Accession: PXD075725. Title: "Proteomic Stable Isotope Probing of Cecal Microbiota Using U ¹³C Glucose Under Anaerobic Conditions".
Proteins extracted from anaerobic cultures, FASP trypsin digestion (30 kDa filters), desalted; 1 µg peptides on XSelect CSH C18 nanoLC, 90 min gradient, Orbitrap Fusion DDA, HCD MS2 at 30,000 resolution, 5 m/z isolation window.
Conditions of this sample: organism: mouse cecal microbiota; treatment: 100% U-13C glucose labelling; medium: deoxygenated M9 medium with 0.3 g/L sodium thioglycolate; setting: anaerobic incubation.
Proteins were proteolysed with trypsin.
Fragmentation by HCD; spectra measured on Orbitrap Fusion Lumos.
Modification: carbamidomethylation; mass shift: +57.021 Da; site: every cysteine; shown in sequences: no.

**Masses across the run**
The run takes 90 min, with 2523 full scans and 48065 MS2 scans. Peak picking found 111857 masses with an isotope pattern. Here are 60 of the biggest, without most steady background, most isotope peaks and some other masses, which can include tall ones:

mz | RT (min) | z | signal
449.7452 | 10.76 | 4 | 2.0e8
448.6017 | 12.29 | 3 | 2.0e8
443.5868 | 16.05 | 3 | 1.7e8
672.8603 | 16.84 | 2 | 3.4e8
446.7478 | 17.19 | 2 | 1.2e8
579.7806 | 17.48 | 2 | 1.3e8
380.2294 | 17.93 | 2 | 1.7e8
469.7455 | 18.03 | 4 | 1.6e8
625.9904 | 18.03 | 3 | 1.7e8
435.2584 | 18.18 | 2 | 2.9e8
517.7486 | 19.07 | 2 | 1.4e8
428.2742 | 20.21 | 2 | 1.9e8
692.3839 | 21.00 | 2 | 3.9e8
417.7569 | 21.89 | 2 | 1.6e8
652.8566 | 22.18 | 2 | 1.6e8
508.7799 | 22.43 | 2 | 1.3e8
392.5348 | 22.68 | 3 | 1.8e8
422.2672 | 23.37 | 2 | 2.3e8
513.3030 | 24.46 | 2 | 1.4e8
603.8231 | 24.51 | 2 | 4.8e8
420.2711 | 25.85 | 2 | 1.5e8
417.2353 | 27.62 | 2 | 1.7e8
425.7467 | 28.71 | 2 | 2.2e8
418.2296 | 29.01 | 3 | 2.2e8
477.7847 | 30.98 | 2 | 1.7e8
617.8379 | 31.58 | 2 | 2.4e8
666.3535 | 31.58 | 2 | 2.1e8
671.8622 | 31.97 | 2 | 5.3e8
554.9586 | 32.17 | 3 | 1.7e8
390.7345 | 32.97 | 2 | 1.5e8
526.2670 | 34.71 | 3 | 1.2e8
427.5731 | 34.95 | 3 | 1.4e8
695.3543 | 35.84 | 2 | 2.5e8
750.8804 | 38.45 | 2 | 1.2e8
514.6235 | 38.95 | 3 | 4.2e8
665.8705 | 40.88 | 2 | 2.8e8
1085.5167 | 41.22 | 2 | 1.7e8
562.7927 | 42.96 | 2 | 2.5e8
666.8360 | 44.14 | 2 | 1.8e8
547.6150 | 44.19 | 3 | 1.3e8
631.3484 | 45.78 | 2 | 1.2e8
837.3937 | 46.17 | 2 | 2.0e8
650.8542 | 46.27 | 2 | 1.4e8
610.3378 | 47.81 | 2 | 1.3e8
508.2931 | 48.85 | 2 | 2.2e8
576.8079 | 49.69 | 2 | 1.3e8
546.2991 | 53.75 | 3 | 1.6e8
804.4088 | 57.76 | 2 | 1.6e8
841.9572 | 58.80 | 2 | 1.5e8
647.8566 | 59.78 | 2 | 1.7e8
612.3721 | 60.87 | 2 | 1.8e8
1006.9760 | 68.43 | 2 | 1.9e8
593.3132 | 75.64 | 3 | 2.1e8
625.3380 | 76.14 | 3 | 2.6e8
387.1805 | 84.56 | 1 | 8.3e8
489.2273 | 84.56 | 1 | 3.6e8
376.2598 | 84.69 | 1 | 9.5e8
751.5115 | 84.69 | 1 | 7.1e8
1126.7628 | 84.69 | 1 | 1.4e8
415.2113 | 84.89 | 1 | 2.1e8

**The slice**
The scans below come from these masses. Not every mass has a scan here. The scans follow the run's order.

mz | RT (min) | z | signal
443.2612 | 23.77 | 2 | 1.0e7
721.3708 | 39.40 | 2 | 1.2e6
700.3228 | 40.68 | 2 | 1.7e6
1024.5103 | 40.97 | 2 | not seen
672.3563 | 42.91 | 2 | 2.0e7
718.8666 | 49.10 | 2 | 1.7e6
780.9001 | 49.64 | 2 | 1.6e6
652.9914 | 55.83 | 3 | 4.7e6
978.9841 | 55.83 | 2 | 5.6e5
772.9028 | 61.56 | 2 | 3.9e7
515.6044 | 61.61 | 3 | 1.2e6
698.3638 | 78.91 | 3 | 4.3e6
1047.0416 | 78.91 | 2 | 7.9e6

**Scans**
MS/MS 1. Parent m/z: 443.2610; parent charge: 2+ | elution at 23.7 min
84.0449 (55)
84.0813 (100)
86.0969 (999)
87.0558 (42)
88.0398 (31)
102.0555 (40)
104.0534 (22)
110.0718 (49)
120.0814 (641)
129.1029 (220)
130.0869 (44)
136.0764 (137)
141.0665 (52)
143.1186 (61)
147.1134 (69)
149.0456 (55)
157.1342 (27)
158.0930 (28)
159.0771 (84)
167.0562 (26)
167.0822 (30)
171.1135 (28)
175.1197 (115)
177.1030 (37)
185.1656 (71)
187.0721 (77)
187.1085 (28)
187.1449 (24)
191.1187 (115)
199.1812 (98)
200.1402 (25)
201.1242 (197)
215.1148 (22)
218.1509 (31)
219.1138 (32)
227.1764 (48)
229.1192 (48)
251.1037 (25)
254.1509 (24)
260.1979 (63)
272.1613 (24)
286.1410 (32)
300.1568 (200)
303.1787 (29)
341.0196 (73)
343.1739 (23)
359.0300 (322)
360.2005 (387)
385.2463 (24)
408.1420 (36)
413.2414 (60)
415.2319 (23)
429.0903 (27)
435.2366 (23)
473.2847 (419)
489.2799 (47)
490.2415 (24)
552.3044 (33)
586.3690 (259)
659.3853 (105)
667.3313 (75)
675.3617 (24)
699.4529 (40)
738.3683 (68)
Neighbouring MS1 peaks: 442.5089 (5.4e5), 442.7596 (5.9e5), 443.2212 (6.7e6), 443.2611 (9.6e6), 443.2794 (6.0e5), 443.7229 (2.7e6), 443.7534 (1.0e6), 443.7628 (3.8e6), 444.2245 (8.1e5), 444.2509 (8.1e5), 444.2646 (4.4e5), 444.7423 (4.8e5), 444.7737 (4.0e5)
ID: ADILIGAGR (95%)
Marked peaks:
175.1197,y1
303.1787,y3
360.2005,y4
473.2847,y5
586.3690,y6
699.4529,y7
187.0721,b2
300.1568,b3
413.2414,b4
158.0930,y1-NH3
215.1148,y2-NH3
343.1739,y4-NH3
159.0771,a2
272.1613,a3
385.2463,a4
143.1186,int(IG-CO)
171.1135,int(IG)
199.1812,int(IL-CO)
201.1242,int(DI-CO)
227.1764,int(IL)
229.1192,int(DI)
86.0969,immonium L/I
88.0398,immonium D

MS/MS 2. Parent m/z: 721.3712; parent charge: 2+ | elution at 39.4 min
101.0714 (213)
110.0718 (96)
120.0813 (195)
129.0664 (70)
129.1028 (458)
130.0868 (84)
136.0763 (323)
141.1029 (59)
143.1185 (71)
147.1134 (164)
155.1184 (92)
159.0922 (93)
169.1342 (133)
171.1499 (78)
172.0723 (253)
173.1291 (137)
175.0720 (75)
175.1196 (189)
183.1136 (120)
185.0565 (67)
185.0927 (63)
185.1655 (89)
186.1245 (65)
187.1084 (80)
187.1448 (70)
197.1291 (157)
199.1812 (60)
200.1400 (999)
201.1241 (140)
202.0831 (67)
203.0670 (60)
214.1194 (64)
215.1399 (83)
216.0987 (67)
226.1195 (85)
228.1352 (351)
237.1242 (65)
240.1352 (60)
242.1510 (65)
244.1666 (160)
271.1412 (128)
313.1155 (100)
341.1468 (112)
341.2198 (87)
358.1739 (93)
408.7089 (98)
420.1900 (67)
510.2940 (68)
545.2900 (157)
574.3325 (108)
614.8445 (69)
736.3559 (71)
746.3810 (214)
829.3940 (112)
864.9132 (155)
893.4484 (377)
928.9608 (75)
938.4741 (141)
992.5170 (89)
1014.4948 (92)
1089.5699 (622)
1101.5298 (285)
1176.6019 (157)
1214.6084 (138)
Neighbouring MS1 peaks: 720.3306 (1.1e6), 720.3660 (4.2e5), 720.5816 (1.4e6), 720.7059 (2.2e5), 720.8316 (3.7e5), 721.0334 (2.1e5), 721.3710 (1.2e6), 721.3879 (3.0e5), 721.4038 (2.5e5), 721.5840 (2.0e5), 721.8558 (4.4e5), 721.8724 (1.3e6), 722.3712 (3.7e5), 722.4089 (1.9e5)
ID: not identified

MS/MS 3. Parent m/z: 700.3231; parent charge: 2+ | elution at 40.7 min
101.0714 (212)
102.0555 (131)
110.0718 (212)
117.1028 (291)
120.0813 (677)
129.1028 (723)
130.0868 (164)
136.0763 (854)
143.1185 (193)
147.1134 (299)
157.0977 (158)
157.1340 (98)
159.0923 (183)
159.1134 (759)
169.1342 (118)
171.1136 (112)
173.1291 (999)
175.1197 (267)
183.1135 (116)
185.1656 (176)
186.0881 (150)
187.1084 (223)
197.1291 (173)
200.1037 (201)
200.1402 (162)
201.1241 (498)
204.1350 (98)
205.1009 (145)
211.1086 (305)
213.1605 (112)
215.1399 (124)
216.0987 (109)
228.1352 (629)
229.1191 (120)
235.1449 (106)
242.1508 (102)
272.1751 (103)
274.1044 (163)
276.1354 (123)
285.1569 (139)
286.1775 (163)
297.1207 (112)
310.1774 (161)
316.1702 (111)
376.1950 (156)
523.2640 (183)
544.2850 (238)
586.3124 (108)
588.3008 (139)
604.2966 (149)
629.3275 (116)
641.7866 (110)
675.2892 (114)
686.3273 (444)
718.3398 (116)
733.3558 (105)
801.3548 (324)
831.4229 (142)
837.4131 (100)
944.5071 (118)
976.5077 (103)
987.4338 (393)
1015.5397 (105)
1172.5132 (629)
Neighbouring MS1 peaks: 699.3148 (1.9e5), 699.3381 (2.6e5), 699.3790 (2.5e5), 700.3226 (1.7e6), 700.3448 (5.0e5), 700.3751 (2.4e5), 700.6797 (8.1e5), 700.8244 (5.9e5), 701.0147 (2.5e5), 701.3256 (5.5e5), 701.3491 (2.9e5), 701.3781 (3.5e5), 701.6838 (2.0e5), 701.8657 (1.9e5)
ID: VQGQWDYFSNR (99%)
Marked peaks:
175.1197,y1
376.1950,y3
523.2640,y4
686.3273,y5
801.3548,y6
987.4338,y7
1172.5132,y9
228.1352,b2
285.1569,b3
641.7866,y10-H2O 2+
211.1086,b2-NH3
200.1402,a2
101.0714,immonium Q
120.0813,immonium F
136.0763,immonium Y
159.0923,immonium W

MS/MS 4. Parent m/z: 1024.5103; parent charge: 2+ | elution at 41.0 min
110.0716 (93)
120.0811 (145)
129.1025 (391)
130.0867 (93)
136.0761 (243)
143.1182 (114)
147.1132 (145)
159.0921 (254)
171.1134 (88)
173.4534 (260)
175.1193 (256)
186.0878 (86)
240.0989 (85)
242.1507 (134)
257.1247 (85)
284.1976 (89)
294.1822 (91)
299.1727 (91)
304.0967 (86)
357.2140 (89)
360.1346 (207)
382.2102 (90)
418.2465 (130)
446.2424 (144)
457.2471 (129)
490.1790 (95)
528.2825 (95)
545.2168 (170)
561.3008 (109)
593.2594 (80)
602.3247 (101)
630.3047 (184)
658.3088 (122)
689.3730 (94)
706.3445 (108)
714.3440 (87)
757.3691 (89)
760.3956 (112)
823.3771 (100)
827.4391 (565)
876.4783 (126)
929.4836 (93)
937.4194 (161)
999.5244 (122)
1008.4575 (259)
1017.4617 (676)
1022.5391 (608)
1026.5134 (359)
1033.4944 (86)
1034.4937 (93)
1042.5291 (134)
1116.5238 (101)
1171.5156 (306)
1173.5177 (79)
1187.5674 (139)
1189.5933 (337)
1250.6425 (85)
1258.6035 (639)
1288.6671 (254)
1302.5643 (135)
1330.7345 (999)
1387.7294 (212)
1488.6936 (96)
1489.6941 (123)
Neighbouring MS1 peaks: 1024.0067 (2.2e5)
ID: CAEQGIVVFNTPGANANGVK with an M+2 precursor (85%) or something unlisted (15%)
Marked peaks:
147.1132,y1
602.3247,y6
827.4391,y9
1042.5291,y11
1189.5933,y12
1288.6671,y13
1387.7294,y14
129.1025,y1-H2O
130.0867,y1-NH3
120.0811,immonium F
Looks chimeric with: LGAFGLTEPGAGTDAQGQQTK, 2+, precursor 1024.01. Ions: b2 171.1134, b3 242.1507, b5 446.2424, y5 561.3008, y7 760.3956, y10 1033.4944, y13 1258.6035, y15 1488.6936

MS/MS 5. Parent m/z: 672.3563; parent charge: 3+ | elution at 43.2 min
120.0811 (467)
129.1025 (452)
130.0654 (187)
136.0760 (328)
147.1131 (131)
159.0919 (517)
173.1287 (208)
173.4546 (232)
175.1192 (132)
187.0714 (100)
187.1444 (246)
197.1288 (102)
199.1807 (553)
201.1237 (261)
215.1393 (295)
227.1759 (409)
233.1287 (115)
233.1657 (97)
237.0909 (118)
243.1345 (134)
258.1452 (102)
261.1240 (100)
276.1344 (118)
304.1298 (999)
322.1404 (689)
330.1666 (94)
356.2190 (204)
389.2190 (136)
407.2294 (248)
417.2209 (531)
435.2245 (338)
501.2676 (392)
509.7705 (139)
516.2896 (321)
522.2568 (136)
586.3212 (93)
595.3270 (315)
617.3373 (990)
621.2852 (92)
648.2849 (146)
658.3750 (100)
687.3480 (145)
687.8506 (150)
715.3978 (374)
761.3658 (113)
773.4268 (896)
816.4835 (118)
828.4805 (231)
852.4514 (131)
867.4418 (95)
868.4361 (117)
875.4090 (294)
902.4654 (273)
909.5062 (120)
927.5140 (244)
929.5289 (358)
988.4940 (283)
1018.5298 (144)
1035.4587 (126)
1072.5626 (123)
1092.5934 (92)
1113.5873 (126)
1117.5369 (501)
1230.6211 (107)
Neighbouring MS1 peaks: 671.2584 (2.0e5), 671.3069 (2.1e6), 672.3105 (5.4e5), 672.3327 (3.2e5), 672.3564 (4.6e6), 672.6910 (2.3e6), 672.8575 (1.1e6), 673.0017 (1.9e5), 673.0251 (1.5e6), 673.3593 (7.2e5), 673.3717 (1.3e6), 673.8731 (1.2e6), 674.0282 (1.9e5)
ID: ITDIKSPATWEGVTVANGR (99%)
Marked peaks:
175.1192,y1
417.2209,y4
516.2896,y5
617.3373,y6
773.4268,y8
902.4654,y9
215.1393,b2
330.1666,b3
658.3750,b6
927.5140,b9
1113.5873,b10
197.1288,b2-H2O
909.5062,b9-H2O
187.1444,a2
258.1452,int(GVT)
159.0919,immonium W
Looks chimeric with: ILELNLNEEEK, 2+, precursor 672.36. Ions: y1 147.1131, b2 227.1759, b3 356.2190, y5 648.2849, y6 761.3658, y7 875.4090, y8 988.4940, y9 1117.5369, y10 1230.6211

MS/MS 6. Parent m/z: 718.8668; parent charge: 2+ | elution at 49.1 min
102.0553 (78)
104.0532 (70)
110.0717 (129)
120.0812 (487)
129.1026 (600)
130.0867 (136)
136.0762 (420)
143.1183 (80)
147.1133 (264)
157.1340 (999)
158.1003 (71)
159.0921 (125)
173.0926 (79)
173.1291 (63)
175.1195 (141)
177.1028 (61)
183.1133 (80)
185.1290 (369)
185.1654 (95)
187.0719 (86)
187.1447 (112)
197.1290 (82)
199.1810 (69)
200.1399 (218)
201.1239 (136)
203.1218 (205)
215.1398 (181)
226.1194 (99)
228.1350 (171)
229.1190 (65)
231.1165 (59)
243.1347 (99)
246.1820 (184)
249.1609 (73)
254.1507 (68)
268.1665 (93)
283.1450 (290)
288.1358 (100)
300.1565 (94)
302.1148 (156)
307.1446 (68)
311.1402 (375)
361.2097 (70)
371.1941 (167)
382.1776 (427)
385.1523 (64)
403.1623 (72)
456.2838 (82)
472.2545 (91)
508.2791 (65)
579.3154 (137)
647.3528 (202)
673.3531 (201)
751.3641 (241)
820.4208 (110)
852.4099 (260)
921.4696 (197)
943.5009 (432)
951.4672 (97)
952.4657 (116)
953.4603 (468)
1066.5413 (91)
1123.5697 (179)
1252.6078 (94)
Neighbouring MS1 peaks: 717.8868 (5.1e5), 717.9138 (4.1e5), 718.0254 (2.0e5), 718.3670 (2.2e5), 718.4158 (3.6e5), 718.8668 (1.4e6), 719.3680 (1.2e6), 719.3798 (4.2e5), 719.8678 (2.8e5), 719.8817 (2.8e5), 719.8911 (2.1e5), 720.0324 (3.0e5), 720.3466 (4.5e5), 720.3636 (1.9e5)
ID: AIEGLTTGDAFDVK (99%)
Marked peaks:
147.1133,y1
246.1820,y2
361.2097,y3
508.2791,y4
579.3154,y5
751.3641,y7
852.4099,y8
953.4603,y9
1066.5413,y10
1123.5697,y11
1252.6078,y12
185.1290,b2
371.1941,b4
129.1026,y1-H2O
130.0867,y1-NH3
157.1340,a2
300.1565,int(IEG)
102.0553,immonium E
120.0812,immonium F

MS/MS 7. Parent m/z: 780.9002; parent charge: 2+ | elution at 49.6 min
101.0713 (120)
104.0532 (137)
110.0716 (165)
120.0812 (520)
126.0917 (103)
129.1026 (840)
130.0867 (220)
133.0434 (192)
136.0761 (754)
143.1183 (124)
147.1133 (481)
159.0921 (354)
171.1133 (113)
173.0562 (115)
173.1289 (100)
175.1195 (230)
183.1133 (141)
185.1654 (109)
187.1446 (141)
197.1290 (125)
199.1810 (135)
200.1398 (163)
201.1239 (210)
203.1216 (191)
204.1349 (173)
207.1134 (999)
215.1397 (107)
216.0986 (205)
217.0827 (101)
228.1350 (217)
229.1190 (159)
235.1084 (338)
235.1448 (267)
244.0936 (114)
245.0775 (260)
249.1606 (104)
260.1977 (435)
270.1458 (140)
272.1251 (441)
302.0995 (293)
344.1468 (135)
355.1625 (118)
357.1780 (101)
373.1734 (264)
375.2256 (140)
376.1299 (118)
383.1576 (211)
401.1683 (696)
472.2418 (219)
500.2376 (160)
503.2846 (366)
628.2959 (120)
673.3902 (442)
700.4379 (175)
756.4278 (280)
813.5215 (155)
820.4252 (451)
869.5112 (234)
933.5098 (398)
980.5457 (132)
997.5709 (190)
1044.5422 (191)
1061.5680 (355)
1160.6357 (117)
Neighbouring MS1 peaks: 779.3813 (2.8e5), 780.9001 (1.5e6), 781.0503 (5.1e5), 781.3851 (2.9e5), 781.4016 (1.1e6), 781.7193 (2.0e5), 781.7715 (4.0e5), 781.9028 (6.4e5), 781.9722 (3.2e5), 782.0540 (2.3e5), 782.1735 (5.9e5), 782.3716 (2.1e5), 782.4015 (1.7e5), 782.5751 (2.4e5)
ID: VGDEVQIM[Oxidation]GLGADLK (99%)
Marked peaks:
147.1133,y1
260.1977,y2
375.2256,y3
503.2846,y5
673.3902,y7
820.4252,y8
933.5098,y9
1061.5680,y10
1160.6357,y11
272.1251,b3
401.1683,b4
500.2376,b5
628.2959,b6
130.0867,y1-NH3
756.4278,y8-CH4SO
869.5112,y9-CH4SO
997.5709,y10-CH4SO
1044.5422,y10-NH3
383.1576,b4-H2O
129.1026,a2
373.1734,a4
472.2418,a5
228.1350,int(GLG)
244.0936,int(GAD)
302.0995,int(GDE)
344.1468,int(DEV)
357.1780,int(EVQ)
101.0713,immonium Q
104.0532,immonium M

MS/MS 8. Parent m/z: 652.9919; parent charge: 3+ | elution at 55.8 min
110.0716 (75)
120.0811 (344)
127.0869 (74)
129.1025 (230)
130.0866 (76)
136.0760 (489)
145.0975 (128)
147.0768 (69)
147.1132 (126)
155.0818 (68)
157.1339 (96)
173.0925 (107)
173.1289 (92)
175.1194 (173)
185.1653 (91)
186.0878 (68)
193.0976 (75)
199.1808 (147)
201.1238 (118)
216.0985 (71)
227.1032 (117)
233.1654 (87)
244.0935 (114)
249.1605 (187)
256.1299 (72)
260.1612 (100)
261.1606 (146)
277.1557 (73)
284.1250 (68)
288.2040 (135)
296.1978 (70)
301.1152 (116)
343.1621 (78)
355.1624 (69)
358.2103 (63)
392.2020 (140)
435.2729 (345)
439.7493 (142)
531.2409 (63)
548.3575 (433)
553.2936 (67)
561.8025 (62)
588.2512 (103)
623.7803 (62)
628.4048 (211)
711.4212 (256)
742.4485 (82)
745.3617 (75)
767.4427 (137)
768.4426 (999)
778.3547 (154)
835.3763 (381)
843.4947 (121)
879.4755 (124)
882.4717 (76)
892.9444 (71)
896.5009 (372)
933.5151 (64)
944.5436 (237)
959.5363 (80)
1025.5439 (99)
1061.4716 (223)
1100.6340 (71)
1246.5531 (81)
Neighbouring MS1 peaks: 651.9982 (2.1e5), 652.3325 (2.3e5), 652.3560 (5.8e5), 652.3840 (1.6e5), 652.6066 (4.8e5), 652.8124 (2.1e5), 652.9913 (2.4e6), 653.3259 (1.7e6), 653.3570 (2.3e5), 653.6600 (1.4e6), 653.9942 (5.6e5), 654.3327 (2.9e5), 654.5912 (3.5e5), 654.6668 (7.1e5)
ID: ATTFHGYGPEQGYLFLR (99%)
Marked peaks:
175.1194,y1
288.2040,y2
435.2729,y3
548.3575,y4
711.4212,y5
768.4426,y6
896.5009,y7
1025.5439,y8
561.8025,y9 2+
892.9444,y15 2+
173.0925,b2
778.3547,b7
835.3763,b8
1061.4716,b10
531.2409,b10 2+
1246.5531,b12
623.7803,b12 2+
879.4755,y7-NH3
553.2936,y9-NH3 2+
155.0818,b2-H2O
256.1299,b3-H2O
145.0975,a2
186.0878,int(QG)
227.1032,int(PE)
233.1654,int(LF-CO)
249.1605,int(YL-CO)
261.1606,int(LF)
277.1557,int(YL)
284.1250,int(GPE)
355.1624,int(PEQ)
110.0716,immonium H
120.0811,immonium F
136.0760,immonium Y

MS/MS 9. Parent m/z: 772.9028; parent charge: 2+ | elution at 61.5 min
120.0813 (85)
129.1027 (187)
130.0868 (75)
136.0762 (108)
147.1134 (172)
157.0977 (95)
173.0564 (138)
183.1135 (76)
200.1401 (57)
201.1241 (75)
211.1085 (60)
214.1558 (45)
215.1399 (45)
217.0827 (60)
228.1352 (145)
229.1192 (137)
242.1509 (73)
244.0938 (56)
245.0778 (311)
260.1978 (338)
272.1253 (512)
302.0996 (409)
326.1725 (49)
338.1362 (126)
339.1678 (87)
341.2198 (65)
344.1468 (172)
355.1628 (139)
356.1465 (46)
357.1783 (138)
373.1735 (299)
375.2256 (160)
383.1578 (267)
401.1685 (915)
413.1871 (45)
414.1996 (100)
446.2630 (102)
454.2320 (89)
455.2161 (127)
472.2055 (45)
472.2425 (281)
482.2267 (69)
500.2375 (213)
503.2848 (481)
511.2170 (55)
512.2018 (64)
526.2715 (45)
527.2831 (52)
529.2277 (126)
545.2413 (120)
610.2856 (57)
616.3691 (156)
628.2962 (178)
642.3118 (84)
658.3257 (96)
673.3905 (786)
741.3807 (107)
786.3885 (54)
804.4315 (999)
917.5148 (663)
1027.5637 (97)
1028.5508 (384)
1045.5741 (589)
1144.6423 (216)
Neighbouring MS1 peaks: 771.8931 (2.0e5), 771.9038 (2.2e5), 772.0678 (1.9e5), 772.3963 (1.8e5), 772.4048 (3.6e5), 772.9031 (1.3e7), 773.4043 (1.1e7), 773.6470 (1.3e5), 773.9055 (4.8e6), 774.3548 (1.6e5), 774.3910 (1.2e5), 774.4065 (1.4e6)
Compared with scan 7, the neutral mass is about 15.99 Da lighter. Recurring here: that scan's b4, b5, b6, y1, y2, y3, y5 and y7. Moved by the same mass: scan 7's y8 to 804.4315, y9 to 917.5148, y10 to 1045.5741, y11 to 1144.6423.
ID: VGDEVQIMGLGADLK (99%)
Marked peaks:
147.1134,y1
260.1978,y2
375.2256,y3
446.2630,y4
503.2848,y5
616.3691,y6
673.3905,y7
804.4315,y8
917.5148,y9
1045.5741,y10
1144.6423,y11
157.0977,b2
272.1253,b3
401.1685,b4
500.2375,b5
628.2962,b6
741.3807,b7
130.0868,y1-NH3
1027.5637,y10-H2O
1028.5508,y10-NH3
383.1578,b4-H2O
482.2267,b5-H2O
610.2856,b6-H2O
129.1027,a2
373.1735,a4
472.2425,a5
173.0564,int(GD)
200.1401,int(VQ-CO)
201.1241,int(EV-CO)
211.1085,int(EV-H2O)
214.1558,int(QI-CO)
217.0827,int(DE-CO)
228.1352,int(VQ)
229.1192,int(EV)
242.1509,int(QI)
244.0938,int(GAD)
245.0778,int(DE)
302.0996,int(GDE)
339.1678,int(EVQ-H2O)
341.2198,int(VQI)
344.1468,int(DEV)
357.1783,int(EVQ)
472.2055,int(DEVQ)

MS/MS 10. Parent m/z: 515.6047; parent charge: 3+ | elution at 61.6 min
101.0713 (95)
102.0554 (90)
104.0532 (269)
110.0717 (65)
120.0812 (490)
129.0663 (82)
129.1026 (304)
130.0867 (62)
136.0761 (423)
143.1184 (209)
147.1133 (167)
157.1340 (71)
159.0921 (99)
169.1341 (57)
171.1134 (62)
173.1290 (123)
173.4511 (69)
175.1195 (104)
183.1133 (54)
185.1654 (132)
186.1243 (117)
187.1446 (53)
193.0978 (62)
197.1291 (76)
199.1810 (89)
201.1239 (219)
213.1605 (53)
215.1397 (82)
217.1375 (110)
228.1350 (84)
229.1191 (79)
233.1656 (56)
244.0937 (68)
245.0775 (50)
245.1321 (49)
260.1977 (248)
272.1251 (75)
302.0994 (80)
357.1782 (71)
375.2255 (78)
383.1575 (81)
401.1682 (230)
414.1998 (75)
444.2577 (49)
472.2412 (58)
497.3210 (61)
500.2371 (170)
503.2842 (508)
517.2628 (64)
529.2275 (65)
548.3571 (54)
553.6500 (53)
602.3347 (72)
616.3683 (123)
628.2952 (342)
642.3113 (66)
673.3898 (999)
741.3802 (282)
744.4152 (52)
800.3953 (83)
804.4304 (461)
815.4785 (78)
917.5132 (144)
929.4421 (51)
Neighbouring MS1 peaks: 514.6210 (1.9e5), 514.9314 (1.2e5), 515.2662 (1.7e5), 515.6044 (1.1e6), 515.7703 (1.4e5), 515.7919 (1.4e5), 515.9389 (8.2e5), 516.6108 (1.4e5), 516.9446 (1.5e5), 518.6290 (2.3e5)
Same neutral mass as scan 9, at another charge and at about the same time. Recurring here: scan 9's y1, y2, y3, y5, y6, y7, y8 and y9.
ID: VGDEVQIMGLGADLK (99%)
Marked peaks:
147.1133,y1
260.1977,y2
375.2255,y3
503.2842,y5
616.3683,y6
673.3898,y7
804.4304,y8
917.5132,y9
272.1251,b3
401.1682,b4
500.2371,b5
628.2952,b6
741.3802,b7
929.4421,b9
130.0867,y1-NH3
383.1575,b4-H2O
129.1026,a2
472.2412,a5
129.0663,int(GA)
143.1184,int(GL-CO)
171.1134,int(GL)
201.1239,int(EV-CO)
217.1375,int(IM-CO)
228.1350,int(VQ)
229.1191,int(EV)
244.0937,int(GAD)
245.0775,int(DE)
245.1321,int(IM)
302.0994,int(GDE)
357.1782,int(EVQ)
101.0713,immonium Q
102.0554,immonium E
104.0532,immonium M

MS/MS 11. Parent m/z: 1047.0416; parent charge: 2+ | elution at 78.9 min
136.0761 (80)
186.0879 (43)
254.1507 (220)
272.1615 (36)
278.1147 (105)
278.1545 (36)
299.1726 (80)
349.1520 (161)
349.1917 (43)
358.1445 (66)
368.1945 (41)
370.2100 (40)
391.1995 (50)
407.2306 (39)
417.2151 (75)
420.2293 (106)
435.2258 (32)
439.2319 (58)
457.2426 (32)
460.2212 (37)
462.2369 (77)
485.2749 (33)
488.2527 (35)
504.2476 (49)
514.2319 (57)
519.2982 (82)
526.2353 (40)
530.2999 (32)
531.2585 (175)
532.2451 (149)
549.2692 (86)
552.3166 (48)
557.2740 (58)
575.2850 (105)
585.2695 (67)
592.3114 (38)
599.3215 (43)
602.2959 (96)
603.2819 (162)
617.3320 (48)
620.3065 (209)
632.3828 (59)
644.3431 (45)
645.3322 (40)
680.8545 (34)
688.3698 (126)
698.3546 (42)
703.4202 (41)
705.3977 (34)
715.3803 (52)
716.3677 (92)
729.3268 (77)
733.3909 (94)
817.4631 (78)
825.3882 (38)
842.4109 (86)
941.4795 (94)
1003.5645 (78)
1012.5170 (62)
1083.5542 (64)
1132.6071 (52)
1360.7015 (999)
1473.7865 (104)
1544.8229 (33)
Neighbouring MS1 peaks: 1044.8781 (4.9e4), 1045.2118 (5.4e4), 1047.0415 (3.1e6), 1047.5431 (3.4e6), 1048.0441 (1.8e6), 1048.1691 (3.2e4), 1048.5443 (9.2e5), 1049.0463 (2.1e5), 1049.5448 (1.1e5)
ID: ASLYNALPMESVNALVAAMK (99%)
Marked peaks:
278.1545,y2
349.1917,y3
420.2293,y4
519.2982,y5
632.3828,y6
703.4202,y7
817.4631,y8
1003.5645,y10
1132.6071,y11
1360.7015,y13
680.8545,y13 2+
1473.7865,y14
1544.8229,y15
272.1615,b3
435.2258,b4
549.2692,b5
620.3065,b6
733.3909,b7
254.1507,b3-H2O
417.2151,b4-H2O
531.2585,b5-H2O
532.2451,b5-NH3
602.2959,b6-H2O
603.2819,b6-NH3
715.3803,b7-H2O
716.3677,b7-NH3
407.2306,a4
592.3114,a6
705.3977,a7
186.0879,int(NA)
278.1147,int(YN)
299.1726,int(NAL)
349.1520,int(YNA)
358.1445,int(PME)
391.1995,int(LYN)
462.2369,int(LYNA)
136.0761,immonium Y

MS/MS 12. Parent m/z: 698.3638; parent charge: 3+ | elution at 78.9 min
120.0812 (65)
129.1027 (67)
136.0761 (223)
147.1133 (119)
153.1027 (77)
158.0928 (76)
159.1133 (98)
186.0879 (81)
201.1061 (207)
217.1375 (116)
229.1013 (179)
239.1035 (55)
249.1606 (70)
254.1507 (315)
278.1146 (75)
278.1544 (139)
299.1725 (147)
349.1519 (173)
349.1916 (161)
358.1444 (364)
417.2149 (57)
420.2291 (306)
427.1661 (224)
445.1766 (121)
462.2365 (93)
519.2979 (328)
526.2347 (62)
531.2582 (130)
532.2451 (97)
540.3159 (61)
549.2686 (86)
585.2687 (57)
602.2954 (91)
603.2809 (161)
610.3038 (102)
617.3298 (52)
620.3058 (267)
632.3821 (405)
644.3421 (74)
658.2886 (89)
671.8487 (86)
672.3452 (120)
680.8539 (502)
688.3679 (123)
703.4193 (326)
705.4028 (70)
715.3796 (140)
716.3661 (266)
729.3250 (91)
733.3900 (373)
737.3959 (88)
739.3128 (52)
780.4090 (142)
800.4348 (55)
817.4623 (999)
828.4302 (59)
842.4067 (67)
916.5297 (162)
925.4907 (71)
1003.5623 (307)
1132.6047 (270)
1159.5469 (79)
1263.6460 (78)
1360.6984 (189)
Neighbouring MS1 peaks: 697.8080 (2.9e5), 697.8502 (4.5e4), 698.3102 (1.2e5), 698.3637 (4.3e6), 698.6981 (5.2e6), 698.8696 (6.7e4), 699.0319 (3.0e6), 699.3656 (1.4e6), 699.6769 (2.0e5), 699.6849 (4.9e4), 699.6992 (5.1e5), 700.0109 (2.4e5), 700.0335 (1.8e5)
Same neutral mass as scan 11, in a different charge state and at about the same time. Shared peaks include that scan's y5, y6, y7, y8, y10, y11, y13 and y13 2+.
ID: ASLYNALPMESVNALVAAMK (99%)
Marked peaks:
147.1133,y1
278.1544,y2
349.1916,y3
420.2291,y4
519.2979,y5
632.3821,y6
703.4193,y7
817.4623,y8
916.5297,y9
1003.5623,y10
1132.6047,y11
1263.6460,y12
1360.6984,y13
680.8539,y13 2+
737.3959,y14 2+
549.2686,b5
620.3058,b6
733.3900,b7
129.1027,y1-H2O
800.4348,y8-NH3
671.8487,y13-H2O 2+
672.3452,y13-NH3 2+
254.1507,b3-H2O
417.2149,b4-H2O
531.2582,b5-H2O
532.2451,b5-NH3
602.2954,b6-H2O
603.2809,b6-NH3
715.3796,b7-H2O
716.3661,b7-NH3
1159.5469,b11-H2O
158.0928,int(NA-CO)
186.0879,int(NA)
201.1061,int(PM-CO)
229.1013,int(PM)
278.1146,int(YN)
299.1725,int(NAL)
349.1519,int(YNA)
358.1444,int(PME)
445.1766,int(PMES)
462.2365,int(LYNA)
658.2886,int(PMESVN)
136.0761,immonium Y

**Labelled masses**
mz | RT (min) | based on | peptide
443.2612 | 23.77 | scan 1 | ADILIGAGR
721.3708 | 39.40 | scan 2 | unassigned
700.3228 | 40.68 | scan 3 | VQGQWDYFSNR
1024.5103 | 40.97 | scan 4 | CAEQGIVVFNTPGANANGVK with an M+2 precursor
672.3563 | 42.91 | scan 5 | ITDIKSPATWEGVTVANGR
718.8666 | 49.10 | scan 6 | AIEGLTTGDAFDVK
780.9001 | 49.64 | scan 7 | VGDEVQIM[Oxidation]GLGADLK
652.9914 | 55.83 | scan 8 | ATTFHGYGPEQGYLFLR
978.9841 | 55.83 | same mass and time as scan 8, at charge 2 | ATTFHGYGPEQGYLFLR
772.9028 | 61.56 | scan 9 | VGDEVQIMGLGADLK
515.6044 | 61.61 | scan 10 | VGDEVQIMGLGADLK
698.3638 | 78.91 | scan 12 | ASLYNALPMESVNALVAAMK
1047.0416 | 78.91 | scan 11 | ASLYNALPMESVNALVAAMK